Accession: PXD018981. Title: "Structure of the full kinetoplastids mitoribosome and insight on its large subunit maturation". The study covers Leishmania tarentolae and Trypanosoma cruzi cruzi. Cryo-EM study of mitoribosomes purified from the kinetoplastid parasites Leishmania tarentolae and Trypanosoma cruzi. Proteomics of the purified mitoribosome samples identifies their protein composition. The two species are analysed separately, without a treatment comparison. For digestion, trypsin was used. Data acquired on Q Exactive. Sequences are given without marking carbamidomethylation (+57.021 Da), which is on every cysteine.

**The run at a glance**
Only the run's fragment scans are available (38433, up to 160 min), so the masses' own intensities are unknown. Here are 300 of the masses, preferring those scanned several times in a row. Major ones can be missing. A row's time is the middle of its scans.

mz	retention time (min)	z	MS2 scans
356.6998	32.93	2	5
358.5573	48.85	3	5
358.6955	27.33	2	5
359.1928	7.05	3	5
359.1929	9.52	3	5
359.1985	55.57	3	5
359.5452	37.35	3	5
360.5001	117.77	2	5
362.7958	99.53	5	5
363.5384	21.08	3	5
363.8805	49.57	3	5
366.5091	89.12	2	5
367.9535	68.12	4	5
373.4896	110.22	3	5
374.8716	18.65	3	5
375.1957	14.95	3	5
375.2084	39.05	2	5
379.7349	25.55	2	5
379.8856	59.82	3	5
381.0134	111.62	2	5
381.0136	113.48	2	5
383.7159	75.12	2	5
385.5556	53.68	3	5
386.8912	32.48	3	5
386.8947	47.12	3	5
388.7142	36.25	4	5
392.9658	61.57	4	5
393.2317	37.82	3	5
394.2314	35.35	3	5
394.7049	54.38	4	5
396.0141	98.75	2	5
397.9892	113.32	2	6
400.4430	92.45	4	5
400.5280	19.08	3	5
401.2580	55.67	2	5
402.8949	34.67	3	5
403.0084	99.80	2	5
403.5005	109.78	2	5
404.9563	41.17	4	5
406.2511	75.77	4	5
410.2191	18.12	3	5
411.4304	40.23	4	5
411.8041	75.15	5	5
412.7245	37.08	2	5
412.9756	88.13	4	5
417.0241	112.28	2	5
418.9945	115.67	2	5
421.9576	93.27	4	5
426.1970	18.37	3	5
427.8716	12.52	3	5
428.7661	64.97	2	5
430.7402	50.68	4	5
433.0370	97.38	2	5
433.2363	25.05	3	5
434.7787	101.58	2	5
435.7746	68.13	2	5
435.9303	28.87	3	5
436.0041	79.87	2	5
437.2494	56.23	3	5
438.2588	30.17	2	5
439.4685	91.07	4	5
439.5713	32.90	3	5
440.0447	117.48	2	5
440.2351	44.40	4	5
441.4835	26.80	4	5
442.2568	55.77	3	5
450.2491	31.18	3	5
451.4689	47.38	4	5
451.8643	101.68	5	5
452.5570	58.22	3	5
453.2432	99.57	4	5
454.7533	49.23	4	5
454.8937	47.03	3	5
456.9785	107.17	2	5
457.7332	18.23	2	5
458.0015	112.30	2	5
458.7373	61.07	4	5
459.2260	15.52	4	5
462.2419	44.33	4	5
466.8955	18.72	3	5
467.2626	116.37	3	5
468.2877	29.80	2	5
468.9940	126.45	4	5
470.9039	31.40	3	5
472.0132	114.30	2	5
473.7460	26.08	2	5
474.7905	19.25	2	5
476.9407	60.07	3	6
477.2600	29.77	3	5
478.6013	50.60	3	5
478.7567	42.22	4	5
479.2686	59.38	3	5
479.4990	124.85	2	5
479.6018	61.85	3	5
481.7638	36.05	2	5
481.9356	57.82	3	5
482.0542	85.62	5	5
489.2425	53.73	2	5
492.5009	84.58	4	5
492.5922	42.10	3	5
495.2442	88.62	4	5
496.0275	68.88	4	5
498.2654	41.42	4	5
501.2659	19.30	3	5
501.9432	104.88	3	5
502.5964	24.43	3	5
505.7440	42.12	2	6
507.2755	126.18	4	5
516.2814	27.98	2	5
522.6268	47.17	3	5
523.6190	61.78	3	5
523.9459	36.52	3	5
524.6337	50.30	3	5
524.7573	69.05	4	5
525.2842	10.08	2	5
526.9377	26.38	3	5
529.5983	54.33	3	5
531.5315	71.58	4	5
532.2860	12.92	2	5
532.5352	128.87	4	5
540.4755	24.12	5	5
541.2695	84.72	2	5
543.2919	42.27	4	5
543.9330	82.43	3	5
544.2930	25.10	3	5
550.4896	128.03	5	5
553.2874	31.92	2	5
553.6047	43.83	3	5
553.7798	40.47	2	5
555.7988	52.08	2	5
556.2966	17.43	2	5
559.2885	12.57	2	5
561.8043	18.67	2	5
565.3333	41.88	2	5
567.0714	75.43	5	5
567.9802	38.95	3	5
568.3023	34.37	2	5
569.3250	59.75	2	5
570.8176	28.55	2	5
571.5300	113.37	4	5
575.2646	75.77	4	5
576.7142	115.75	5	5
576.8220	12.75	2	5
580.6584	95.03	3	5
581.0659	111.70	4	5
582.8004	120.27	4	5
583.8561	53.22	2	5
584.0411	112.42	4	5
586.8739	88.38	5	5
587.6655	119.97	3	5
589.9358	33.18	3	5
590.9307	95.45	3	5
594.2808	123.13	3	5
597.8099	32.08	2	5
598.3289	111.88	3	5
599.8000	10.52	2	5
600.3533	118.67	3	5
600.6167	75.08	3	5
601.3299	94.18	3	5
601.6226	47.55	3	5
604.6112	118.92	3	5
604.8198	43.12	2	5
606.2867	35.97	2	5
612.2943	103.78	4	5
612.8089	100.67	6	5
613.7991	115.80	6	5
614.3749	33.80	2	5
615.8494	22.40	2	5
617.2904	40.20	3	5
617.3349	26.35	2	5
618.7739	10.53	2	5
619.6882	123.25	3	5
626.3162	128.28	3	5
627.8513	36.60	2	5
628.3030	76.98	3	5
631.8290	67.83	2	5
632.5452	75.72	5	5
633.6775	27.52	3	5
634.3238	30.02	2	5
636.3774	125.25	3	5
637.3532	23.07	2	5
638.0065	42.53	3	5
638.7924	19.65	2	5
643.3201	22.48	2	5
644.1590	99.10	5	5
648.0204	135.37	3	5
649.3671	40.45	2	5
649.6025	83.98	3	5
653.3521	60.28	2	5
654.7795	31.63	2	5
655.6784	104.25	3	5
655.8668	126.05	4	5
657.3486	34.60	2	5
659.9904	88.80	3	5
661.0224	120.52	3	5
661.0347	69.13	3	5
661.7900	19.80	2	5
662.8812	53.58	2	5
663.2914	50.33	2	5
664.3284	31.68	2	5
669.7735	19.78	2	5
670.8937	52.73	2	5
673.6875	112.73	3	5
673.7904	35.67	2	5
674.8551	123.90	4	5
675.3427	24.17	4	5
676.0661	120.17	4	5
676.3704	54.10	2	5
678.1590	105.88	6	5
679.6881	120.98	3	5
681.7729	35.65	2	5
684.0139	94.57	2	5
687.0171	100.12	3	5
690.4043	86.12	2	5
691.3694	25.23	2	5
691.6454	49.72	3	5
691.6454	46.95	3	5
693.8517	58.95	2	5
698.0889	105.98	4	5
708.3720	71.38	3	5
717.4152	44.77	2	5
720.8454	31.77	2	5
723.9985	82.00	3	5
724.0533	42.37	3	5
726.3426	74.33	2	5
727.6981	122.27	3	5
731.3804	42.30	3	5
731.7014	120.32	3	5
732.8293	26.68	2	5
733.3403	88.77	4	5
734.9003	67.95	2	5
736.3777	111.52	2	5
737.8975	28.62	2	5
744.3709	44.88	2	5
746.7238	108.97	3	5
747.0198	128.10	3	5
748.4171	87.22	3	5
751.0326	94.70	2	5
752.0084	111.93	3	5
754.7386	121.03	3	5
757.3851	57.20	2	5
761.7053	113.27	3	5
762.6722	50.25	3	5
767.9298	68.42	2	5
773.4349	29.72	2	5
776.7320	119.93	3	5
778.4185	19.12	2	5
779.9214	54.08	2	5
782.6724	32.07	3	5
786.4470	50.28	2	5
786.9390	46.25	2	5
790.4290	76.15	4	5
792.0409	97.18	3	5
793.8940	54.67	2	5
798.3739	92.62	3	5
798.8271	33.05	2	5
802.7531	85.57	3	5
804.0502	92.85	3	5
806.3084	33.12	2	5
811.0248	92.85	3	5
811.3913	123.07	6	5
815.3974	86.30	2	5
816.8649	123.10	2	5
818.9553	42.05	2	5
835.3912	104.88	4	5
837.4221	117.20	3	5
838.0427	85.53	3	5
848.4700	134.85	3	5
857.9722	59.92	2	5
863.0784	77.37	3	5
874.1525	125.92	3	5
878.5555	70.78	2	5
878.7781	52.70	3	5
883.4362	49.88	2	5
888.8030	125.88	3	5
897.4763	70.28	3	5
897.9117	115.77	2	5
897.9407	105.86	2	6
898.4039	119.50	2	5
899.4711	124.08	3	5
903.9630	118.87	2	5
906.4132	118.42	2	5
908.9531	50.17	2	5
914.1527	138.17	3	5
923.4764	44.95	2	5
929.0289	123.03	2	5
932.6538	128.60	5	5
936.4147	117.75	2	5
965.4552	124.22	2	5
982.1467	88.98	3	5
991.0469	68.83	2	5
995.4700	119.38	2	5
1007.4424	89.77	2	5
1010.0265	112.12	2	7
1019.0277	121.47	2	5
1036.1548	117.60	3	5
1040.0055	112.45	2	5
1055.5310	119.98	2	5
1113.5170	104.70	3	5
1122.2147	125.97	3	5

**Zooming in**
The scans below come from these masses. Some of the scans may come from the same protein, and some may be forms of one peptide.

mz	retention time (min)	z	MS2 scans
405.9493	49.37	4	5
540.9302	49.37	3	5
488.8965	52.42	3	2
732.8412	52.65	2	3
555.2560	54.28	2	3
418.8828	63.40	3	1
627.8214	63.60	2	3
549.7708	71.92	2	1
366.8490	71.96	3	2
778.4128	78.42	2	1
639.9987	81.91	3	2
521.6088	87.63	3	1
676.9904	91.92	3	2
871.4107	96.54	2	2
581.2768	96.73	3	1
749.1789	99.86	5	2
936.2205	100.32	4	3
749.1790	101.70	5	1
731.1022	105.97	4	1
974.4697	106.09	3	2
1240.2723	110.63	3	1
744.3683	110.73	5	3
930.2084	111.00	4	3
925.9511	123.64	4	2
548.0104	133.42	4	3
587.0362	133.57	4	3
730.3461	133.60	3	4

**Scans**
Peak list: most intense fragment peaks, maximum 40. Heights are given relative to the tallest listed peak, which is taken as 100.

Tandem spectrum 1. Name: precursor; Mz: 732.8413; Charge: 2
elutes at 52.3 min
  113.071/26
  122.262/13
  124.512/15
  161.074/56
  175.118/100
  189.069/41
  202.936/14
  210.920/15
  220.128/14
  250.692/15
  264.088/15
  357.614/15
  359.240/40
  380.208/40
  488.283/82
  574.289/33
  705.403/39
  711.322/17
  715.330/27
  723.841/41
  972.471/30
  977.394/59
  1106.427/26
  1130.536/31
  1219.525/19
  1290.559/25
Ion assignments:
| m/z | ion |
|---|---|
| 175.118 | y1 |
| 488.283 | y4 |
| 977.394 | b9 |
| 161.074 | a2 |
| 723.841 | p-H2O^2 |
| 189.069 | b2 |
| 380.208 | y6^2 |
| 359.240 | y3 |
| 574.289 | y10^2 |
| 1130.536 | y10-NH3 |
| 972.471 | y8-NH3 |
| 1106.427 | b10 |
| 1290.559 | b12 |
| 1219.525 | b11 |
Candidate: GMESATERDELAR - firm
Source protein: Uncharacterized protein (C3747_136g108, A0A2V2W9E3, Trypanosoma cruzi)

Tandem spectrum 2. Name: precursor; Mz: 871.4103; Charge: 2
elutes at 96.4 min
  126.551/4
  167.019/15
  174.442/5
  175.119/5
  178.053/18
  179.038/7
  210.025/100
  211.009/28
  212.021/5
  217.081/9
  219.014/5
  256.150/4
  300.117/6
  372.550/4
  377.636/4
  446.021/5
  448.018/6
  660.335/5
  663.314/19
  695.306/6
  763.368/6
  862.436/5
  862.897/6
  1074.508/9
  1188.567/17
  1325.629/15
Ion assignments:
| m/z | ion |
|---|---|
| 663.314 | y10^2 |
| 1188.567 | y9 |
| 1325.629 | y10 |
| 1074.508 | y8 |
| 217.081 | b2 |
| 300.117 | b3-H2O |
| 862.897 | p-NH3^2 |
| 763.368 | y12^2 |
| 660.335 | y5 |
| 175.119 | y1 |
Candidate: SETVHNDWIEENLR - good
Source protein: Uncharacterized protein (C3747_136g108, A0A2V2W9E3, Trypanosoma cruzi)

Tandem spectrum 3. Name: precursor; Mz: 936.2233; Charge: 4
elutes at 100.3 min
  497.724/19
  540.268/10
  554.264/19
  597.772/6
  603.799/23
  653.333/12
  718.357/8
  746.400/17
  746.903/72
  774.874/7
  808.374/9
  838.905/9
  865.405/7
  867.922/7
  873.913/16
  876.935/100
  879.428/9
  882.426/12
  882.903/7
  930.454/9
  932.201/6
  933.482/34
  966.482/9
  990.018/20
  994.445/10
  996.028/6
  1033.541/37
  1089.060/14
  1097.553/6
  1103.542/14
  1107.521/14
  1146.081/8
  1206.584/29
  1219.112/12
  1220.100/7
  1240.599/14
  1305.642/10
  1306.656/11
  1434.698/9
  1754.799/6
Ion assignments:
| m/z | ion |
|---|---|
| 876.935 | y17^2 |
| 1033.541 | y20^2 |
| 933.482 | y18^2 |
| 1206.584 | b11 |
| 603.799 | b11^2 |
| 990.018 | y19^2 |
| 554.264 | b10^2 |
| 497.724 | b9^2 |
| 873.913 | b16-NH3^2 |
| 1240.599 | y12 |
| 1107.521 | b10 |
| 1089.060 | y21-NH3^2 |
| 1103.542 | y11 |
| 1219.112 | y23^2 |
| 882.426 | b16^2 |
| 653.333 | b12^2 |
| 1306.656 | b12 M+1 |
| 1305.642 | b12 |
| 994.445 | b9 |
| 838.905 | b15^2 |
| 930.454 | b17-NH3^2 |
| 966.482 | y10 |
| 808.374 | b7 |
| 1434.698 | b13 |
| 1146.081 | y22-NH3^2 |
| 867.922 | y17-H2O^2 |
| 774.874 | b14^2 |
| 1097.553 | y21^2 |
Candidate: YAAEHHVADIVVENQSLLPSTQVHHSTSTSGSALR - good
Source protein: Uncharacterized protein (C3747_136g108, A0A2V2W9E3, Trypanosoma cruzi)

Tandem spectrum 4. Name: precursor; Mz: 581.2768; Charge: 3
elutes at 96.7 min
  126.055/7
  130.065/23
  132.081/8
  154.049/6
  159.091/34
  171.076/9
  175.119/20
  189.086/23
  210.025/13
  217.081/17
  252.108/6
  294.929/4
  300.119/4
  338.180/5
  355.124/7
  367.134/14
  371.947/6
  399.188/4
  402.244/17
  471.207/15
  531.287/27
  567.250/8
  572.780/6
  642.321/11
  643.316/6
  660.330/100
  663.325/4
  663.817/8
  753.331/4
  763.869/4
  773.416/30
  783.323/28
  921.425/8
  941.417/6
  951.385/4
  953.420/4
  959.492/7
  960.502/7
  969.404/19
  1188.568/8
Same neutral mass as scan 2, at another charge and at about the same time. Recurring here: scan 2's b2, y1, y5 and y9.
Ion assignments:
| m/z | ion |
|---|---|
| 660.330 | y5 |
| 159.091 | immonium W |
| 773.416 | y6 |
| 783.323 | b7 |
| 531.287 | y4 |
| 189.086 | a2 |
| 175.119 | y1 |
| 969.404 | b8 |
| 402.244 | y3 |
| 217.081 | b2 |
| 367.134 | internal HND |
| 642.321 | y5-H2O |
| 1188.568 | y9 |
| 960.502 | y7 M+1 |
| 959.492 | y7 |
| 252.108 | internal HN |
| 338.180 | internal TVH |
| 399.188 | b4-H2O |
| 951.385 | b8-H2O |
| 300.119 | b3-H2O |
Candidate: SETVHNDWIEENLR - firm
Source protein: Uncharacterized protein (C3747_136g108, A0A2V2W9E3, Trypanosoma cruzi)

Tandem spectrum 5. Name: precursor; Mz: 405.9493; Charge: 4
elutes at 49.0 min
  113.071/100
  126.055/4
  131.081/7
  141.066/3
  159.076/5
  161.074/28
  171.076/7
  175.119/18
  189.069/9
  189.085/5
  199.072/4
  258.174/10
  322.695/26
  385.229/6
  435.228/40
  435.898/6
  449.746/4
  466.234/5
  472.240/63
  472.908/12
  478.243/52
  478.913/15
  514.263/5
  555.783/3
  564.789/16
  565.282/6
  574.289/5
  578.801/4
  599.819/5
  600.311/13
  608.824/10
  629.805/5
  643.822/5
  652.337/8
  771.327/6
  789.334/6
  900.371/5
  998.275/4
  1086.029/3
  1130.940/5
Against scan 1, this peptide measures about 156.10 Da heavier. Shared peaks include scan 1's b2 and y1. Moved by the same mass, divided by the ion's charge: scan 1's y10^2 to 652.337 (y11^2 here).
Ion assignments:
| m/z | ion |
|---|---|
| 478.243 | y12^3 |
| 435.228 | y11^3 |
| 161.074 | a2 |
| 322.695 | y5^2 |
| 175.119 | y1 |
| 564.789 | y9-NH3^2 |
| 600.311 | y10-NH3^2 |
| 258.174 | y4^2 |
| 608.824 | y10^2 |
| 189.069 | b2 |
| 652.337 | y11^2 |
| 131.081 | internal SA-CO |
| 385.229 | y3-NH3 |
| 514.263 | y8-NH3^2 |
| 159.076 | internal SA |
| 599.819 | y10-H2O^2 |
| 643.822 | y11-NH3^2 |
| 449.746 | y7-NH3^2 |
| 141.066 | internal SA-H2O |
Candidate: GMESATERDELARR - good
Source protein: Uncharacterized protein (C3747_136g108, A0A2V2W9E3, Trypanosoma cruzi)

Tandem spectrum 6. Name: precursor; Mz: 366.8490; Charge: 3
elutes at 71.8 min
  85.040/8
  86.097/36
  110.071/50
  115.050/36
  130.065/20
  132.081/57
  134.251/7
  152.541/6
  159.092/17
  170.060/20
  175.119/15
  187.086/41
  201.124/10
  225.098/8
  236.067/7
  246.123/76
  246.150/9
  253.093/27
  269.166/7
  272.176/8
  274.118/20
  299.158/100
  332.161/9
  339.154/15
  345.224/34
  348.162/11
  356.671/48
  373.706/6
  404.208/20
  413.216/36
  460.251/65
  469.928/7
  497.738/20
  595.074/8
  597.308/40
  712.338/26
Ion assignments:
| m/z | ion |
|---|---|
| 299.158 | y5^2 |
| 246.123 | a2 |
| 460.251 | y4 |
| 110.071 | immonium H |
| 356.671 | y6^2 |
| 597.308 | y5 |
| 86.097 | immonium L/I |
| 413.216 | y7^2 |
| 345.224 | y3 |
| 253.093 | internal DH |
| 712.338 | y6 |
| 274.118 | b2 |
| 497.738 | y8-NH3^2 |
| 404.208 | y7-H2O^2 |
| 159.092 | immonium W |
| 175.119 | y1 |
| 348.162 | y6-NH3^2 |
| 225.098 | internal DH-CO |
Candidate: SWLDHDVAR - firm
Source protein: Uncharacterized protein (C3747_136g108, A0A2V2W9E3, Trypanosoma cruzi)

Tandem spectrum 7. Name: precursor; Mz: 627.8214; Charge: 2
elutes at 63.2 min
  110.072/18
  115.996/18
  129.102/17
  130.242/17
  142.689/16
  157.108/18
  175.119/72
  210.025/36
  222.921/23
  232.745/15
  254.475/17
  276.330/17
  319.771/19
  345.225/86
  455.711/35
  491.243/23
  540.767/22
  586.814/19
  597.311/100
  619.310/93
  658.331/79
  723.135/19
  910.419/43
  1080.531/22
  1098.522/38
Against scan 6, the neutral mass is about 156.10 Da heavier. Shared peaks include scan 6's y1, y3 and y5.
Ion assignments:
| m/z | ion |
|---|---|
| 597.311 | y5 |
| 619.310 | p-NH3^2 |
| 345.225 | y3 |
| 658.331 | b5 |
| 175.119 | y1 |
| 910.419 | b7 |
| 1098.522 | y9 |
| 455.711 | b7^2 |
| 540.767 | b9^2 |
| 1080.531 | b9 |
| 157.108 | y1-H2O |
| 110.072 | immonium H |
Candidate: RSWLDHDVAR - good
Source protein: Uncharacterized protein (C3747_136g108, A0A2V2W9E3, Trypanosoma cruzi)

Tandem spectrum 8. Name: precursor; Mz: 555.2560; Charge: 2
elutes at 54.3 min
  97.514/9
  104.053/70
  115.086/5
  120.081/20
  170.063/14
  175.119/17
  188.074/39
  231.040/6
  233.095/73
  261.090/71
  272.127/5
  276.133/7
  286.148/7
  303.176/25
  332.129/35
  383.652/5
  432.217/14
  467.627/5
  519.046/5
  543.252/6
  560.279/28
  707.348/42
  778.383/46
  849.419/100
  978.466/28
Ion assignments:
| m/z | ion |
|---|---|
| 849.419 | y7 |
| 233.095 | a2 |
| 261.090 | b2 |
| 104.053 | immonium M |
| 778.383 | y6 |
| 707.348 | y5 |
| 332.129 | b3 |
| 560.279 | y4 |
| 978.466 | y8 |
| 303.176 | y2 |
| 120.081 | immonium F |
| 175.119 | y1 |
| 432.217 | y3 |
| 276.133 | internal FQ |
| 286.148 | y2-NH3 |
| 543.252 | y4-NH3 |
| 272.127 | y4-NH3^2 |
Candidate: MEAAFQEQR - firm
Source protein: Uncharacterized protein (C3747_136g108, A0A2V2W9E3, Trypanosoma cruzi)

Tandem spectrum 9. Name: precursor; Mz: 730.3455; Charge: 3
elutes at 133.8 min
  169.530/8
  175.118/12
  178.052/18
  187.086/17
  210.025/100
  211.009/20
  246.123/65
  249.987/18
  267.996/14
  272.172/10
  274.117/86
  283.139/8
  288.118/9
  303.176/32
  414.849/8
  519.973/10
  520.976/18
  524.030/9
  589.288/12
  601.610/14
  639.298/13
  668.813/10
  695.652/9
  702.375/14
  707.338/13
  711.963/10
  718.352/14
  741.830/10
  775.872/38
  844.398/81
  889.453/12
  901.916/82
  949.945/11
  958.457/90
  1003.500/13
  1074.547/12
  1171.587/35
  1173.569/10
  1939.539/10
Against scan 8, this peptide measures about 1079.52 Da heavier. The peaks in common include scan 8's y1, y2 and y5.
Ion assignments:
| m/z | ion |
|---|---|
| 958.457 | y16^2 |
| 274.117 | b2 |
| 901.916 | y15^2 |
| 844.398 | y14^2 |
| 246.123 | a2 |
| 775.872 | y13^2 |
| 303.176 | y2 |
| 718.352 | y12^2 |
| 601.610 | y15^3 |
| 639.298 | b5 |
| 707.338 | y5 |
| 175.118 | y1 |
| 949.945 | y16-NH3^2 |
| 741.830 | b13^2 |
| 668.813 | y11^2 |
Candidate: SWLDHDVARMEAAFQEQR - firm
Source protein: Uncharacterized protein (C3747_136g108, A0A2V2W9E3, Trypanosoma cruzi)

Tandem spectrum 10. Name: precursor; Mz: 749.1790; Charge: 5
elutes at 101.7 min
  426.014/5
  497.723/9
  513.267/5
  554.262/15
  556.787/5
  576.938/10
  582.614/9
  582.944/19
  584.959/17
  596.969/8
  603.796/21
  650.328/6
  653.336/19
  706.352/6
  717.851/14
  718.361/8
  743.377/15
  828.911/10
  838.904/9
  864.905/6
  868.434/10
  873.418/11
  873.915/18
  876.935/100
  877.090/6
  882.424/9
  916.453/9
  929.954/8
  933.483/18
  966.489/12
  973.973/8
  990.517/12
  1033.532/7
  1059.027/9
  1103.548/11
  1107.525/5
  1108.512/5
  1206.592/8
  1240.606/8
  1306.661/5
Same neutral mass as scan 3, in a different charge state. The peaks in common include that scan's b15^2, b16^2, y10, y11, y12, y17^2, y18^2 and y20^2.
Ion assignments:
| m/z | ion |
|---|---|
| 876.935 | y17^2 |
| 603.796 | b11^2 |
| 653.336 | b12^2 |
| 933.483 | y18^2 |
| 873.915 | b16-NH3^2 |
| 584.959 | y17^3 |
| 554.262 | b10^2 |
| 717.851 | b13^2 |
| 966.489 | y10 |
| 873.418 | b16-H2O^2 |
| 1103.548 | y11 |
| 868.434 | y17-NH3^2 |
| 497.723 | b9^2 |
| 882.424 | b16^2 |
| 838.904 | b15^2 |
| 1206.592 | b11 |
| 1240.606 | y12 |
| 929.954 | b17-H2O^2 |
| 1033.532 | y20^2 |
| 650.328 | internal PSTQVH |
| 513.267 | internal PSTQV |
| 1107.525 | b10 |
Candidate: YAAEHHVADIVVENQSLLPSTQVHHSTSTSGSALR - good
Source protein: Uncharacterized protein (C3747_136g108, A0A2V2W9E3, Trypanosoma cruzi)

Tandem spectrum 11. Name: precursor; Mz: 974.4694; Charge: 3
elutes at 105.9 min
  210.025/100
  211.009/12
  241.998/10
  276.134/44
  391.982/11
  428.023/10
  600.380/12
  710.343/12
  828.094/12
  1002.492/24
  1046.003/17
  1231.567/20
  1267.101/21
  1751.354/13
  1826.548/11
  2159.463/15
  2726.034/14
Ion assignments:
| m/z | ion |
|---|---|
| 276.134 | b2 |
| 1002.492 | y18^2 |
| 1267.101 | y23^2 |
| 1231.567 | y22^2 |
| 1046.003 | y19^2 |
| 710.343 | y12^2 |
Candidate: FQIADQQSPLATSDGMGREELAHTYR - tentative
Source protein: Uncharacterized protein (C3747_136g108, A0A2V2W9E3, Trypanosoma cruzi), if the peptide is right

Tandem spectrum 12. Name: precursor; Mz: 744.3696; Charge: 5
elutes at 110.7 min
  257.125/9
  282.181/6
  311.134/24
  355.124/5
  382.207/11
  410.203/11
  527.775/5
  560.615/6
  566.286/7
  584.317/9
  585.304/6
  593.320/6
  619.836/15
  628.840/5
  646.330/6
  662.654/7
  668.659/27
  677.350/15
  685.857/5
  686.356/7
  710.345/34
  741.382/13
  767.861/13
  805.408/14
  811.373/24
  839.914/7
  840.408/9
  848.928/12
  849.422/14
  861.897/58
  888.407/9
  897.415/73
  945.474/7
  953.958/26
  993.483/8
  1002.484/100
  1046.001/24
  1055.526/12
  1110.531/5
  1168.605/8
Ion assignments:
| m/z | ion |
|---|---|
| 1002.484 | y18^2 |
| 897.415 | y16^2 |
| 861.897 | y15^2 |
| 710.345 | y12^2 |
| 668.659 | y18^3 |
| 953.958 | y17^2 |
| 811.373 | y14^2 |
| 1046.001 | y19^2 |
| 311.134 | b3-NH3 |
| 677.350 | b12-H2O^2 |
| 619.836 | b11-H2O^2 |
| 805.408 | b14-H2O^2 |
| 849.422 | b15-NH3^2 |
| 741.382 | b13-H2O^2 |
| 767.861 | y13^2 |
| 1055.526 | b9-NH3 |
| 848.928 | b15-H2O^2 |
| 410.203 | b4-NH3 |
| 584.317 | b10-H2O^2 |
| 257.125 | b2 |
| 888.407 | y16-H2O^2 |
| 1168.605 | b10-NH3 |
| 993.483 | y18-H2O^2 |
| 686.356 | b12^2 |
| 593.320 | b10^2 |
| 282.181 | internal PLA |
| 628.840 | b11^2 |
| 527.775 | b9-H2O^2 |
Candidate: QQAVVDRFQIADQQSPLATSDGMGREELAHTYR - good
Source protein: Uncharacterized protein (C3747_136g108, A0A2V2W9E3, Trypanosoma cruzi)

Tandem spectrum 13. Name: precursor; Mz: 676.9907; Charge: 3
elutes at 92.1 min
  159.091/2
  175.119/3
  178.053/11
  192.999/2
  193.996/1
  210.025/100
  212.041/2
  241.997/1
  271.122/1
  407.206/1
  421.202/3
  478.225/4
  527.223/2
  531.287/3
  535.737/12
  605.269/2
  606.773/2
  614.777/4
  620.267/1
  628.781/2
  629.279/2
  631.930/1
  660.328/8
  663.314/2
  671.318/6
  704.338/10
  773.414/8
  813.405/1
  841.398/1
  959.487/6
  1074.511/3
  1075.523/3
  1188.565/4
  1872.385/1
Against scan 4, this peptide measures about 287.14 Da heavier. Shared peaks include scan 4's y1, y4, y5, y6, y7 and y9.
Ion assignments:
| m/z | ion |
|---|---|
| 535.737 | b9^2 |
| 704.338 | b6 |
| 773.414 | y6 |
| 660.328 | y5 |
| 671.318 | p-NH3^3 |
| 959.487 | y7 |
| 478.225 | b8^2 |
| 1188.565 | y9 |
| 1075.523 | y8 M+1 |
| 1074.511 | y8 |
| 421.202 | b7^2 |
| 531.287 | y4 |
| 175.119 | y1 |
| 605.269 | b5 |
| 663.314 | y10^2 |
| 159.091 | immonium W |
| 629.279 | b10^2 M+1 |
| 527.223 | b9-NH3^2 |
| 628.781 | b10^2 |
| 620.267 | b10-NH3^2 |
| 841.398 | b7 |
| 271.122 | b2-NH3 |
| 813.405 | a7 |
Candidate: MRSETVHNDWIEENLR - firm
Source protein: Uncharacterized protein (C3747_136g108, A0A2V2W9E3, Trypanosoma cruzi)

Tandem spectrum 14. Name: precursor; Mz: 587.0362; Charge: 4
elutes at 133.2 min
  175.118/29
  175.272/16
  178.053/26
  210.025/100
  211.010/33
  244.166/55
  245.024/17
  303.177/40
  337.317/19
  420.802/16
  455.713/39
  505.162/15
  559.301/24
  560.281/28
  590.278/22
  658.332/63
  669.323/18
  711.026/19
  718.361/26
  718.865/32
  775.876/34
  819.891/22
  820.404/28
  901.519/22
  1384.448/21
Against scan 9, this peptide measures about 156.10 Da heavier. Recurring here: scan 9's y1, y2, y12^2 and y13^2. Moved by the same mass, divided by the ion's charge: that scan's b13^2 to 819.891 (b14^2 here).
Ion assignments:
| m/z | ion |
|---|---|
| 658.332 | b5 |
| 303.177 | y2 |
| 455.713 | b7^2 |
| 775.876 | y13^2 |
| 718.865 | y12^2 M+1 |
| 175.118 | y1 |
| 560.281 | y4 |
| 718.361 | y12^2 |
| 819.891 | b14^2 |
Candidate: RSWLDHDVARMEAAFQEQR - good
Source protein: Uncharacterized protein (C3747_136g108, A0A2V2W9E3, Trypanosoma cruzi)

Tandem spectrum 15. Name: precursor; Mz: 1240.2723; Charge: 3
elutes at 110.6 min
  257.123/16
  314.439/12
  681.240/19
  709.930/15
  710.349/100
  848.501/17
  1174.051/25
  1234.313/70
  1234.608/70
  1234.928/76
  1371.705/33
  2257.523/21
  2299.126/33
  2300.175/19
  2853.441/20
Ion assignments:
| m/z | ion |
|---|---|
| 710.349 | y12^2 |
| 1371.705 | b12 |
| 2299.126 | b21 |
| 1174.051 | y21^2 |
| 257.123 | b2 |
Candidate: QQAVVDRFQIADQQSPLATSDGMGREELAHTYR via the M+1 peak - tentative
Source protein: Uncharacterized protein (C3747_136g108, A0A2V2W9E3, Trypanosoma cruzi), if the peptide is right

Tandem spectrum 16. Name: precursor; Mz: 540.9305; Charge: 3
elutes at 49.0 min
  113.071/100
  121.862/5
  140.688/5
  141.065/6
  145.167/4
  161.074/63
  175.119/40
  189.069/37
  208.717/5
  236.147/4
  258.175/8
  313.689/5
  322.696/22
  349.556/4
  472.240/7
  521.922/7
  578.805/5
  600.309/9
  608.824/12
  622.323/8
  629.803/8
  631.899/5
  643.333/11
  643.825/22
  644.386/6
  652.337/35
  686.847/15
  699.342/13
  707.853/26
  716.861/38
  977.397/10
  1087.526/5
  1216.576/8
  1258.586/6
Same neutral mass as scan 5, at another charge and at about the same time. The peaks in common include that scan's b2, y1, y4^2, y5^2, y10^2 and y11^2.
Ion assignments:
| m/z | ion |
|---|---|
| 161.074 | a2 |
| 175.119 | y1 |
| 716.861 | y12^2 |
| 189.069 | b2 |
| 652.337 | y11^2 |
| 707.853 | y12-H2O^2 |
| 322.696 | y5^2 |
| 643.825 | y11-NH3^2 |
| 608.824 | y10^2 |
| 643.333 | y11-H2O^2 |
| 977.397 | b9 |
| 600.309 | y10-NH3^2 |
| 258.175 | y4^2 |
| 521.922 | y13^3 |
| 644.386 | y5 |
| 313.689 | y5-H2O^2 |
Candidate: GMESATERDELARR - good
Source protein: Uncharacterized protein (C3747_136g108, A0A2V2W9E3, Trypanosoma cruzi)

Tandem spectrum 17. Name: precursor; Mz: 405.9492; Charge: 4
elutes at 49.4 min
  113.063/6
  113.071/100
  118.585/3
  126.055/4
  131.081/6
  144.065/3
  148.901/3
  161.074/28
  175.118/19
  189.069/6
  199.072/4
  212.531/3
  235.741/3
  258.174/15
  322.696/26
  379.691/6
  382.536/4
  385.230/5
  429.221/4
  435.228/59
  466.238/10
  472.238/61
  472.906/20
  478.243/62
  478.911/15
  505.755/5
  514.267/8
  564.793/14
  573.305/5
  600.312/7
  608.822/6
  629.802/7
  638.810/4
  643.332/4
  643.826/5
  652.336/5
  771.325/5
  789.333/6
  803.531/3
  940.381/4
Same precursor as scan 5 and at about the same time. Recurring here: that scan's b2, y1, y4^2, y5^2, y10^2, y11^2, y11^3 and y12^3.
Ion assignments:
| m/z | ion |
|---|---|
| 478.243 | y12^3 |
| 435.228 | y11^3 |
| 161.074 | a2 |
| 322.696 | y5^2 |
| 175.118 | y1 |
| 258.174 | y4^2 |
| 564.793 | y9-NH3^2 |
| 514.267 | y8-NH3^2 |
| 600.312 | y10-NH3^2 |
| 608.822 | y10^2 |
| 189.069 | b2 |
| 385.230 | y3-NH3 |
| 573.305 | y9^2 |
| 643.826 | y11-NH3^2 |
| 652.336 | y11^2 |
| 643.332 | y11-H2O^2 |
| 382.536 | y9^3 |
Candidate: GMESATERDELARR - firm
Source protein: Uncharacterized protein (C3747_136g108, A0A2V2W9E3, Trypanosoma cruzi)

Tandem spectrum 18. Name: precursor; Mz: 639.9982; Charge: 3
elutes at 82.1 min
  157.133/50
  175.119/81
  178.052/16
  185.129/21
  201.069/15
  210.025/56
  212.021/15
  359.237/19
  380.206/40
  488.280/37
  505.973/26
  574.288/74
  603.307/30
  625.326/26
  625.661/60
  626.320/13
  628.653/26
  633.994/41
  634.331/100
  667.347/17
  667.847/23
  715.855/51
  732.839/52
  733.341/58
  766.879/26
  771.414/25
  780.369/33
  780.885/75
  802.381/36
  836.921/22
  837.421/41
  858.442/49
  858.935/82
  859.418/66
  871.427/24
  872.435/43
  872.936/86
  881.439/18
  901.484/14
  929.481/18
Against scan 1, the neutral mass is about 453.30 Da heavier. Shared peaks include scan 1's y1, y3, y4, y6^2 and y10^2.
Ion assignments:
| m/z | ion |
|---|---|
| 872.936 | b16^2 M+1 |
| 175.119 | y1 |
| 574.288 | y10^2 |
| 733.341 | y13^2 M+1 |
| 732.839 | y13^2 |
| 715.855 | b13^2 |
| 157.133 | a2 |
| 858.442 | b8 |
| 872.435 | b16^2 |
| 633.994 | p-H2O^3 |
| 837.421 | b15^2 M+1 |
| 380.206 | y6^2 |
| 488.280 | y4 |
| 802.381 | y14-NH3^2 |
| 780.369 | b14^2 |
| 603.307 | y5 |
| 771.414 | b7 |
| 871.427 | y7-NH3 |
| 836.921 | b15^2 |
| 185.129 | b2 |
| 359.237 | y3 |
| 929.481 | b9 |
| 901.484 | a9 |
Candidate: ALLRGMESATERDELAR - firm
Source protein: Uncharacterized protein (C3747_136g108, A0A2V2W9E3, Trypanosoma cruzi)

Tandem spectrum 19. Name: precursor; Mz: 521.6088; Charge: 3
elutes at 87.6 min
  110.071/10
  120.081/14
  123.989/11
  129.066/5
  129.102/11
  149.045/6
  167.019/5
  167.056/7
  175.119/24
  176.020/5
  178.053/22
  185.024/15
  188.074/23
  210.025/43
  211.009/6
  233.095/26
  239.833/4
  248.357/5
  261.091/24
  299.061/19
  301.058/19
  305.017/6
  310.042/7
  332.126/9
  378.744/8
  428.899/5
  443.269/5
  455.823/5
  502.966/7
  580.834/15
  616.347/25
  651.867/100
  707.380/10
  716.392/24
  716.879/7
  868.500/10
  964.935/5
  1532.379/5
Compared with scan 8, the neutral mass is about 453.31 Da heavier. Shared peaks include that scan's b2, b3 and y1.
Ion assignments:
| m/z | ion |
|---|---|
| 651.867 | y11^2 |
| 233.095 | a2 |
| 616.347 | y10^2 |
| 716.392 | y12^2 |
| 175.119 | y1 |
| 261.091 | b2 |
| 580.834 | y9^2 |
| 120.081 | immonium F |
| 868.500 | y7-NH3 |
| 707.380 | y12-H2O^2 |
| 332.126 | b3 |
| 378.744 | y6^2 |
| 443.269 | y7^2 |
Candidate: MEAAFQEQRALLR - firm
Source protein: Uncharacterized protein (C3747_136g108, A0A2V2W9E3, Trypanosoma cruzi)

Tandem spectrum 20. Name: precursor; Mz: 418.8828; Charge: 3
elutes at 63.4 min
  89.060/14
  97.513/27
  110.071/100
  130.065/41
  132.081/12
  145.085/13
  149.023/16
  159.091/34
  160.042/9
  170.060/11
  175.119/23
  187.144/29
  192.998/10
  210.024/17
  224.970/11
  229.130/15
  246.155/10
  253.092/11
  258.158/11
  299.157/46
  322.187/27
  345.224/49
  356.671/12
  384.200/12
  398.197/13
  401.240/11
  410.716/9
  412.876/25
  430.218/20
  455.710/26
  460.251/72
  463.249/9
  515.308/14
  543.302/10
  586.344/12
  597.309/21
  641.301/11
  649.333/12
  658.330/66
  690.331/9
The same neutral mass as scan 7, in a different charge state and at about the same time. Recurring here: that scan's b5, b7^2, y1, y3 and y5.
Ion assignments:
| m/z | ion |
|---|---|
| 110.071 | immonium H |
| 460.251 | y4 |
| 658.330 | b5 |
| 345.224 | y3 |
| 299.157 | y5^2 |
| 159.091 | immonium W |
| 455.710 | b7^2 |
| 412.876 | p-H2O^3 |
| 175.119 | y1 |
| 597.309 | y5 |
| 430.218 | b3 |
| 229.130 | y2-NH3 |
| 515.308 | a4 |
| 398.197 | b6^2 |
| 356.671 | y6^2 |
| 253.092 | internal DH |
| 641.301 | b5-NH3 |
| 246.155 | y2 |
| 543.302 | b4 |
Candidate: RSWLDHDVAR - firm
Source protein: Uncharacterized protein (C3747_136g108, A0A2V2W9E3, Trypanosoma cruzi)

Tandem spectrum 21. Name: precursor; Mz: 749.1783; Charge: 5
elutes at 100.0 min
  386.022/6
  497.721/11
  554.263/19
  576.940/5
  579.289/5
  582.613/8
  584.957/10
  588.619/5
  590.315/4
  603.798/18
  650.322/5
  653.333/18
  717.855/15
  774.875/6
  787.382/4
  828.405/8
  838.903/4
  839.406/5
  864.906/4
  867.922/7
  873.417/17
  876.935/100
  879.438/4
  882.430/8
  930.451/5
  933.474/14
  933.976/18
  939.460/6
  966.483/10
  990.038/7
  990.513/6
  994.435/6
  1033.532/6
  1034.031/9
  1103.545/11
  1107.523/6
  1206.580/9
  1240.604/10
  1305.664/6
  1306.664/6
Same precursor as scan 10, but 2 min earlier. The peaks in common include scan 10's b16^2, y10, y11, y12, y17^2, y17^3, y18^2 and y20^2.
Ion assignments:
| m/z | ion |
|---|---|
| 876.935 | y17^2 |
| 554.263 | b10^2 |
| 653.333 | b12^2 |
| 603.798 | b11^2 |
| 933.976 | y18^2 M+1 |
| 873.417 | b16-H2O^2 |
| 717.855 | b13^2 |
| 933.474 | y18^2 |
| 1103.545 | y11 |
| 497.721 | b9^2 |
| 584.957 | y17^3 |
| 1240.604 | y12 |
| 966.483 | y10 |
| 1034.031 | y20^2 M+1 |
| 1206.580 | b11 |
| 882.430 | b16^2 |
| 828.405 | y16^2 |
| 867.922 | y17-H2O^2 |
| 774.875 | b14^2 |
| 1306.664 | b12 M+1 |
| 1107.523 | b10 |
| 1305.664 | b12 |
| 1033.532 | y20^2 |
| 994.435 | b9 |
| 650.322 | internal PSTQVH |
| 839.406 | b15^2 M+1 |
| 588.619 | b16^3 |
| 930.451 | b17-NH3^2 |
| 838.903 | b15^2 |
Candidate: YAAEHHVADIVVENQSLLPSTQVHHSTSTSGSALR - good
Source protein: Uncharacterized protein (C3747_136g108, A0A2V2W9E3, Trypanosoma cruzi)

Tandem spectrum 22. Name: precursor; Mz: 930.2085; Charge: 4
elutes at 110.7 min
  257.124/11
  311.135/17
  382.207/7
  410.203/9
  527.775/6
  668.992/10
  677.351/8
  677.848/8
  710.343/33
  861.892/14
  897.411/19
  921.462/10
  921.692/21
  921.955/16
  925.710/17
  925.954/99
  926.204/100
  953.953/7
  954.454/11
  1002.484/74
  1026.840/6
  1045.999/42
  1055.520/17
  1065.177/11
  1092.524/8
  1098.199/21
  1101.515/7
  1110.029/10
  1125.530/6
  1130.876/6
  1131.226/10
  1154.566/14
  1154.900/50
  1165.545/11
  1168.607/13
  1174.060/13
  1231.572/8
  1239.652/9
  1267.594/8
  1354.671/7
Same neutral mass as scan 12, at another charge and at about the same time. Recurring here: scan 12's b2, y12^2, y15^2, y16^2, y17^2, y18^2 and y19^2.
Ion assignments:
| m/z | ion |
|---|---|
| 926.204 | p-NH3^4 M+1 |
| 925.954 | p-NH3^4 |
| 1002.484 | y18^2 |
| 1154.900 | y31^3 M+1 |
| 1045.999 | y19^2 |
| 710.343 | y12^2 |
| 897.411 | y16^2 |
| 925.710 | p-H2O^4 |
| 311.135 | b3-NH3 |
| 1055.520 | b9-NH3 |
| 1154.566 | y31^3 |
| 861.892 | y15^2 |
| 1174.060 | y21^2 |
| 1168.607 | b10-NH3 |
| 1165.545 | y21-NH3^2 |
| 954.454 | y17^2 M+1 |
| 257.124 | b2 |
| 1110.029 | y20^2 |
| 410.203 | b4-NH3 |
| 1239.652 | b11-NH3 |
| 1231.572 | y22^2 |
| 677.848 | b12-NH3^2 |
| 677.351 | b12-H2O^2 |
| 953.953 | y17^2 |
| 1101.515 | y20-NH3^2 |
| 1354.671 | b12-NH3 |
| 527.775 | b9-H2O^2 |
| 1130.876 | y30^3 |
Candidate: QQAVVDRFQIADQQSPLATSDGMGREELAHTYR - good
Source protein: Uncharacterized protein (C3747_136g108, A0A2V2W9E3, Trypanosoma cruzi)

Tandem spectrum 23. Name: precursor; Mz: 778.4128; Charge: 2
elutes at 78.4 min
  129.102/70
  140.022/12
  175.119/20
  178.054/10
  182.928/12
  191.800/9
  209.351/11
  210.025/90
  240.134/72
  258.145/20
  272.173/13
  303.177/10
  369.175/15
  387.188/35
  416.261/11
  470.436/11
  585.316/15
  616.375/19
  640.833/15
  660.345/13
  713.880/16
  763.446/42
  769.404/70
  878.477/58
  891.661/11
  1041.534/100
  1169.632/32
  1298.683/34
Ion assignments:
| m/z | ion |
|---|---|
| 1041.534 | y8 |
| 240.134 | b2-H2O |
| 769.404 | p-H2O^2 |
| 878.477 | y7 |
| 763.446 | y6 |
| 387.188 | b3 |
| 1298.683 | y10 |
| 1169.632 | y9 |
| 258.145 | b2 |
| 175.119 | y1 |
| 616.375 | y5 |
| 713.880 | y11^2 |
| 369.175 | b3-H2O |
| 585.316 | y9^2 |
| 640.833 | y10-H2O^2 |
| 660.345 | b5-H2O |
| 416.261 | y3 |
| 303.177 | y2 |
Candidate: EKEKYDFTVLQR - firm
Source protein: Uncharacterized protein (C3747_136g108, A0A2V2W9E3, Trypanosoma cruzi)

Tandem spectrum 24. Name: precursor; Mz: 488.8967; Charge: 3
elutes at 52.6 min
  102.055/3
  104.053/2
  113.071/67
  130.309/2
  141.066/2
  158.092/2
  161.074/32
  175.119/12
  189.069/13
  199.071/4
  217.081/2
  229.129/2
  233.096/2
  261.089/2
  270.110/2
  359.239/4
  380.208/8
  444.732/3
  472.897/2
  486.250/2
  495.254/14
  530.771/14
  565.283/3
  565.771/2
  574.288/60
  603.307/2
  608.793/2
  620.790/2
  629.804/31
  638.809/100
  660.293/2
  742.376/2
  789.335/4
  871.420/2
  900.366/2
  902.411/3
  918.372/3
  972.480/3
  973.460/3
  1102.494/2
Same neutral mass as scan 1, at another charge and at about the same time. Recurring here: that scan's b2, y1, y3, y6^2 and y10^2.
Ion assignments:
| m/z | ion |
|---|---|
| 638.809 | y11^2 |
| 574.288 | y10^2 |
| 161.074 | a2 |
| 629.804 | y11-H2O^2 |
| 495.254 | y8^2 |
| 530.771 | y9^2 |
| 189.069 | b2 |
| 175.119 | y1 |
| 380.208 | y6^2 |
| 359.239 | y3 |
| 199.071 | internal ES-H2O |
| 102.055 | immonium E |
| 972.480 | y8-NH3 |
| 565.283 | y10-H2O^2 |
| 444.732 | y7^2 |
| 229.129 | y2-NH3 |
| 158.092 | y1-NH3 |
| 871.420 | y7-NH3 |
| 742.376 | y6-NH3 |
| 261.089 | internal ME |
| 233.096 | internal ME-CO |
| 603.307 | y5 |
| 565.771 | y10-NH3^2 |
| 486.250 | y8-H2O^2 |
| 217.081 | internal ES |
| 104.053 | immonium M |
Candidate: GMESATERDELAR - firm
Source protein: Uncharacterized protein (C3747_136g108, A0A2V2W9E3, Trypanosoma cruzi)

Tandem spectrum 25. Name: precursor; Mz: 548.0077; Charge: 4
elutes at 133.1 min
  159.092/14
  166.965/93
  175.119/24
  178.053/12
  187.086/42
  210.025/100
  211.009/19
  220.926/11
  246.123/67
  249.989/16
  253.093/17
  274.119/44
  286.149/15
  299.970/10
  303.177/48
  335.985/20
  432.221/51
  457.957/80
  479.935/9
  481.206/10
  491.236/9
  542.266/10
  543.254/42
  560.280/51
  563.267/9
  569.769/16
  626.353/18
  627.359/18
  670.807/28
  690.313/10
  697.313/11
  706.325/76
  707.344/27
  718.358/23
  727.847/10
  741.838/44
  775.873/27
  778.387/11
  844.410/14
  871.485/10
Same neutral mass as scan 9, at another charge. The peaks in common include scan 9's b2, b13^2, y1, y2, y5, y12^2, y13^2 and y14^2.
Ion assignments:
| m/z | ion |
|---|---|
| 706.325 | b12^2 |
| 246.123 | a2 |
| 560.280 | y4 |
| 432.221 | y3 |
| 303.177 | y2 |
| 741.838 | b13^2 |
| 274.119 | b2 |
| 543.254 | y4-NH3 |
| 670.807 | b11^2 |
| 707.344 | y5 |
| 775.873 | y13^2 |
| 175.119 | y1 |
| 718.358 | y12^2 |
| 253.093 | internal DH |
| 286.149 | y2-NH3 |
| 159.092 | immonium W |
| 844.410 | y14^2 |
| 697.313 | b12-H2O^2 |
| 778.387 | y6 |
| 481.206 | internal LDHD |
| 690.313 | y5-NH3 |
| 542.266 | y4-H2O |
| 563.267 | y14^3 |
Candidate: SWLDHDVARMEAAFQEQR - good
Source protein: Uncharacterized protein (C3747_136g108, A0A2V2W9E3, Trypanosoma cruzi)

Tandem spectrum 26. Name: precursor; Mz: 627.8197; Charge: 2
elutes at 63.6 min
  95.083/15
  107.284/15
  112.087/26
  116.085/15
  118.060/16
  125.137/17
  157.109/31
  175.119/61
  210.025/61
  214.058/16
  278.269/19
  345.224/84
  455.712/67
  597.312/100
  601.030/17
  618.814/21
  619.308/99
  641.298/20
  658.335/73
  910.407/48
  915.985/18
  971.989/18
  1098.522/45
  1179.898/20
Same neutral mass as scan 20, at another charge and at about the same time. The peaks in common include that scan's b5, b7^2, y1, y3 and y5.
Ion assignments:
| m/z | ion |
|---|---|
| 597.312 | y5 |
| 619.308 | p-NH3^2 |
| 345.224 | y3 |
| 658.335 | b5 |
| 455.712 | b7^2 |
| 175.119 | y1 |
| 910.407 | b7 |
| 1098.522 | y9 |
| 157.109 | y1-H2O |
| 112.087 | immonium R-NH3 |
| 618.814 | p-H2O^2 |
| 641.298 | b5-NH3 |
Candidate: RSWLDHDVAR - good
Source protein: Uncharacterized protein (C3747_136g108, A0A2V2W9E3, Trypanosoma cruzi)

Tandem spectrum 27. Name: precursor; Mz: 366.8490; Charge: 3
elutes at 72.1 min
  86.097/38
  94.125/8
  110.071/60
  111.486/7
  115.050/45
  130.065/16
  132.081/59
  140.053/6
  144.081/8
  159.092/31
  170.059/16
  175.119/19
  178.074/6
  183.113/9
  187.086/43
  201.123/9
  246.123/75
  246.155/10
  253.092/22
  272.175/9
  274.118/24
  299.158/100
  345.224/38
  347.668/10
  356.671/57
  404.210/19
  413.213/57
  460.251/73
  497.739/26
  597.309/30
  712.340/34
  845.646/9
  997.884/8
The same precursor as scan 6 and at about the same time. Shared peaks include that scan's y1, y3, y4, y5, y5^2, y6, y6^2 and y7^2.
Ion assignments:
| m/z | ion |
|---|---|
| 299.158 | y5^2 |
| 246.123 | a2 |
| 460.251 | y4 |
| 110.071 | immonium H |
| 356.671 | y6^2 |
| 413.213 | y7^2 |
| 86.097 | immonium L/I |
| 345.224 | y3 |
| 712.340 | y6 |
| 159.092 | immonium W |
| 597.309 | y5 |
| 497.739 | y8-NH3^2 |
| 274.118 | b2 |
| 253.092 | internal DH |
| 175.119 | y1 |
| 404.210 | y7-H2O^2 |
| 246.155 | y2 |
| 347.668 | y6-H2O^2 |
Candidate: SWLDHDVAR - firm
Source protein: Uncharacterized protein (C3747_136g108, A0A2V2W9E3, Trypanosoma cruzi)

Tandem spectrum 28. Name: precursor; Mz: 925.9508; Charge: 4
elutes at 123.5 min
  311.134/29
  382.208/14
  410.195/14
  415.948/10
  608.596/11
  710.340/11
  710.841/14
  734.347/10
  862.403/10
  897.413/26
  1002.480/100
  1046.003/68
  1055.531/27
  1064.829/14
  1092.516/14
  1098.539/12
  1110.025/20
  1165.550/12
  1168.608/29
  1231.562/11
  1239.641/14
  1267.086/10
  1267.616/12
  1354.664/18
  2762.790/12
Against scan 22, this peptide measures about 17.03 Da lighter. Recurring here: that scan's y12^2, y16^2, y18^2, y19^2, y20^2 and y22^2.
Ion assignments:
| m/z | ion |
|---|---|
| 1002.480 | y18^2 |
| 1046.003 | y19^2 |
| 311.134 | b3 |
| 1168.608 | b10 |
| 1055.531 | b9 |
| 897.413 | y16^2 |
| 1110.025 | y20^2 |
| 1354.664 | b12 |
| 710.841 | y12^2 M+1 |
| 1064.829 | y28^3 |
| 1239.641 | b11 |
| 1165.550 | y21-NH3^2 |
| 1231.562 | y22^2 |
| 710.340 | y12^2 |
| 1267.086 | y23^2 |
Candidate: [Gln->pyro-Glu]-QQAVVDRFQIADQQSPLATSDGMGREELAHTYR - good
Source protein: Uncharacterized protein (C3747_136g108, A0A2V2W9E3, Trypanosoma cruzi)

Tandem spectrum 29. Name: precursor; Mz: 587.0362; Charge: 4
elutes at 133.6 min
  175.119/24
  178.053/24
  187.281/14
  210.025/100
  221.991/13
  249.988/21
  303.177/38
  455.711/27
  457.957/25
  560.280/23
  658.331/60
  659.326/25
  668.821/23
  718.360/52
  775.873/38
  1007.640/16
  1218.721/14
The same precursor as scan 14 and at about the same time. Recurring here: that scan's b5, b7^2, y1, y2, y4, y12^2 and y13^2.
Ion assignments:
| m/z | ion |
|---|---|
| 658.331 | b5 |
| 718.360 | y12^2 |
| 303.177 | y2 |
| 775.873 | y13^2 |
| 455.711 | b7^2 |
| 175.119 | y1 |
| 560.280 | y4 |
| 668.821 | y11^2 |
Candidate: RSWLDHDVARMEAAFQEQR - good
Source protein: Uncharacterized protein (C3747_136g108, A0A2V2W9E3, Trypanosoma cruzi)

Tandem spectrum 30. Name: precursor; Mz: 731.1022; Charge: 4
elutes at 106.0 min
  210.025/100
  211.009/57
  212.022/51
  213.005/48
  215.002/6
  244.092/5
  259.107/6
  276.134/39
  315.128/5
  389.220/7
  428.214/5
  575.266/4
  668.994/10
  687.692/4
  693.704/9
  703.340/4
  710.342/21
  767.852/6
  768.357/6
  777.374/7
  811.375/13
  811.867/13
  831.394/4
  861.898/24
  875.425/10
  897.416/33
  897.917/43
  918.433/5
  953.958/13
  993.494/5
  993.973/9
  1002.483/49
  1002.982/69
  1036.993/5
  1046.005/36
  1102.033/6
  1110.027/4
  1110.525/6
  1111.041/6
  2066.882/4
Relative to scan 22, the neutral mass is about 796.43 Da lighter. Recurring here: that scan's y12^2, y15^2, y16^2, y17^2, y18^2, y19^2 and y20^2.
Ion assignments:
| m/z | ion |
|---|---|
| 1002.982 | y18^2 M+1 |
| 1002.483 | y18^2 |
| 897.917 | y16^2 M+1 |
| 276.134 | b2 |
| 1046.005 | y19^2 |
| 897.416 | y16^2 |
| 861.898 | y15^2 |
| 710.342 | y12^2 |
| 811.375 | y14^2 |
| 953.958 | y17^2 |
| 993.973 | y18-NH3^2 |
| 389.220 | b3 |
| 768.357 | y13^2 M+1 |
| 1110.525 | y20^2 M+1 |
| 767.852 | y13^2 |
| 259.107 | b2-NH3 |
| 1036.993 | y19-H2O^2 |
| 428.214 | internal QIAD |
| 315.128 | internal ADQ |
| 918.433 | b8 |
| 831.394 | b7 |
| 1110.027 | y20^2 |
| 703.340 | b6 |
Candidate: FQIADQQSPLATSDGMGREELAHTYR - good
Source protein: Uncharacterized protein (C3747_136g108, A0A2V2W9E3, Trypanosoma cruzi)

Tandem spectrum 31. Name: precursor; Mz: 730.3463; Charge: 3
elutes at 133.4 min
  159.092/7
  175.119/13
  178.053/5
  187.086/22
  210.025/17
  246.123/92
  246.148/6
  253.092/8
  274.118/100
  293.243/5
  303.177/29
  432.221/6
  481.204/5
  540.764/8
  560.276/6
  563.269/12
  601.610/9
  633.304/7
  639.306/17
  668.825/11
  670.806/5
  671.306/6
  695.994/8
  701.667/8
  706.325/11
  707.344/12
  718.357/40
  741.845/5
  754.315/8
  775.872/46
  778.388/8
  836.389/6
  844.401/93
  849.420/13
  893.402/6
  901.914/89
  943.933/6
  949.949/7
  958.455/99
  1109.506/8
Same precursor as scan 9 and at about the same time. Shared peaks include that scan's y5, y11^2, y12^2, y13^2, y14^2, y15^2, y15^3 and y16^2.
Ion assignments:
| m/z | ion |
|---|---|
| 274.118 | b2 |
| 958.455 | y16^2 |
| 844.401 | y14^2 |
| 246.123 | a2 |
| 901.914 | y15^2 |
| 775.872 | y13^2 |
| 718.357 | y12^2 |
| 303.177 | y2 |
| 639.306 | y16^3 |
| 849.420 | y7 |
| 175.119 | y1 |
| 707.344 | y5 |
| 706.325 | b12^2 |
| 668.825 | y11^2 |
| 601.610 | y15^3 |
| 253.092 | internal DH |
| 778.388 | y6 |
| 1109.506 | y9 |
| 540.764 | b9^2 |
| 754.315 | b6 |
| 159.092 | immonium W |
| 949.949 | y16-NH3^2 |
| 633.304 | y10^2 |
| 671.306 | b11^2 M+1 |
| 560.276 | y4 |
| 893.402 | y15-NH3^2 |
| 943.933 | b16^2 |
| 432.221 | y3 |
| 741.845 | b13^2 |
| 670.806 | b11^2 |
| 481.204 | internal LDHD |
Candidate: SWLDHDVARMEAAFQEQR - firm
Source protein: Uncharacterized protein (C3747_136g108, A0A2V2W9E3, Trypanosoma cruzi)

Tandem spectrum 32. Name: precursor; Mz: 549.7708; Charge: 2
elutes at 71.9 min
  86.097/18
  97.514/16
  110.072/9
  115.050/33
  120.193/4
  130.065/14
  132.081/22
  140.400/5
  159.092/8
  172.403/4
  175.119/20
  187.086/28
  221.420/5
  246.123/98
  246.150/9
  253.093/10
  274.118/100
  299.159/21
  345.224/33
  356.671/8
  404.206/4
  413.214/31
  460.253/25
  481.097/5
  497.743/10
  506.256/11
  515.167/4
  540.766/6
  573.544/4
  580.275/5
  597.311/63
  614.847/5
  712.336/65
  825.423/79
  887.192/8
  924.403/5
The same neutral mass as scan 6, in a different charge state and at about the same time. The peaks in common include that scan's y1, y3, y4, y5, y5^2, y6, y6^2 and y7^2.
Ion assignments:
| m/z | ion |
|---|---|
| 274.118 | b2 |
| 246.123 | a2 |
| 825.423 | y7 |
| 712.336 | y6 |
| 597.311 | y5 |
| 345.224 | y3 |
| 413.214 | y7^2 |
| 460.253 | y4 |
| 299.159 | y5^2 |
| 175.119 | y1 |
| 86.097 | immonium L/I |
| 506.256 | y8^2 |
| 497.743 | y8-NH3^2 |
| 253.093 | internal DH |
| 110.072 | immonium H |
| 356.671 | y6^2 |
| 159.092 | immonium W |
| 540.766 | p-H2O^2 |
| 404.206 | y7-H2O^2 |
Candidate: SWLDHDVAR - firm
Source protein: Uncharacterized protein (C3747_136g108, A0A2V2W9E3, Trypanosoma cruzi)

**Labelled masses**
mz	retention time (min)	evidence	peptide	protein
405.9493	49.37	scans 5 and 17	GMESATERDELARR	Uncharacterized protein (A0A2V2W9E3)
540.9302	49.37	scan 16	GMESATERDELARR	Uncharacterized protein (A0A2V2W9E3)
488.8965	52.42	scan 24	GMESATERDELAR	Uncharacterized protein (A0A2V2W9E3)
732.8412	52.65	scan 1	GMESATERDELAR	Uncharacterized protein (A0A2V2W9E3)
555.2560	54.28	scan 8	MEAAFQEQR	Uncharacterized protein (A0A2V2W9E3)
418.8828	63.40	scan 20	RSWLDHDVAR	Uncharacterized protein (A0A2V2W9E3)
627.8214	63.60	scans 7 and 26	RSWLDHDVAR	Uncharacterized protein (A0A2V2W9E3)
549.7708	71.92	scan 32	SWLDHDVAR	Uncharacterized protein (A0A2V2W9E3)
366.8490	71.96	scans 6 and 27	SWLDHDVAR	Uncharacterized protein (A0A2V2W9E3)
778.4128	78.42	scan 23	EKEKYDFTVLQR	Uncharacterized protein (A0A2V2W9E3)
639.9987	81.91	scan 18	ALLRGMESATERDELAR	Uncharacterized protein (A0A2V2W9E3)
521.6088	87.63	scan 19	MEAAFQEQRALLR	Uncharacterized protein (A0A2V2W9E3)
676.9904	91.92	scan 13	MRSETVHNDWIEENLR	Uncharacterized protein (A0A2V2W9E3)
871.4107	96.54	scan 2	SETVHNDWIEENLR	Uncharacterized protein (A0A2V2W9E3)
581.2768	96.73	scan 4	SETVHNDWIEENLR	Uncharacterized protein (A0A2V2W9E3)
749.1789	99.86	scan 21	YAAEHHVADIVVENQSLLPSTQVHHSTSTSGSALR	Uncharacterized protein (A0A2V2W9E3)
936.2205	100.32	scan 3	YAAEHHVADIVVENQSLLPSTQVHHSTSTSGSALR	Uncharacterized protein (A0A2V2W9E3)
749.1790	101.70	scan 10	YAAEHHVADIVVENQSLLPSTQVHHSTSTSGSALR	Uncharacterized protein (A0A2V2W9E3)
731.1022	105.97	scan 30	FQIADQQSPLATSDGMGREELAHTYR	Uncharacterized protein (A0A2V2W9E3)
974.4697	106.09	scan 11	FQIADQQSPLATSDGMGREELAHTYR (uncertain)	Uncharacterized protein (A0A2V2W9E3), if the peptide is right
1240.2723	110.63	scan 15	QQAVVDRFQIADQQSPLATSDGMGREELAHTYR via the M+1 peak (uncertain)	Uncharacterized protein (A0A2V2W9E3), if the peptide is right
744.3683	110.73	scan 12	QQAVVDRFQIADQQSPLATSDGMGREELAHTYR	Uncharacterized protein (A0A2V2W9E3)
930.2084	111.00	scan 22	QQAVVDRFQIADQQSPLATSDGMGREELAHTYR	Uncharacterized protein (A0A2V2W9E3)
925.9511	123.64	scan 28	[Gln->pyro-Glu]-QQAVVDRFQIADQQSPLATSDGMGREELAHTYR	Uncharacterized protein (A0A2V2W9E3)
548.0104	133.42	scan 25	SWLDHDVARMEAAFQEQR	Uncharacterized protein (A0A2V2W9E3)
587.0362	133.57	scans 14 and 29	RSWLDHDVARMEAAFQEQR	Uncharacterized protein (A0A2V2W9E3)
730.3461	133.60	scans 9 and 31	SWLDHDVARMEAAFQEQR	Uncharacterized protein (A0A2V2W9E3)

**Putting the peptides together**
- Scans 1, 2, 3, 4, 5, 6, 7, 8, 9, 10, 12, 13, 14, 16, 17, 18, 19, 20, 21, 22, 23, 24, 25, 26, 27, 28, 29, 30, 31 and 32: 15 peptides of Uncharacterized protein (C3747_136g108, A0A2V2W9E3, Trypanosoma cruzi). These scans cover residues 131-251 and 258-269 of its 1175 residues. Scans 11 and 15 may belong here too.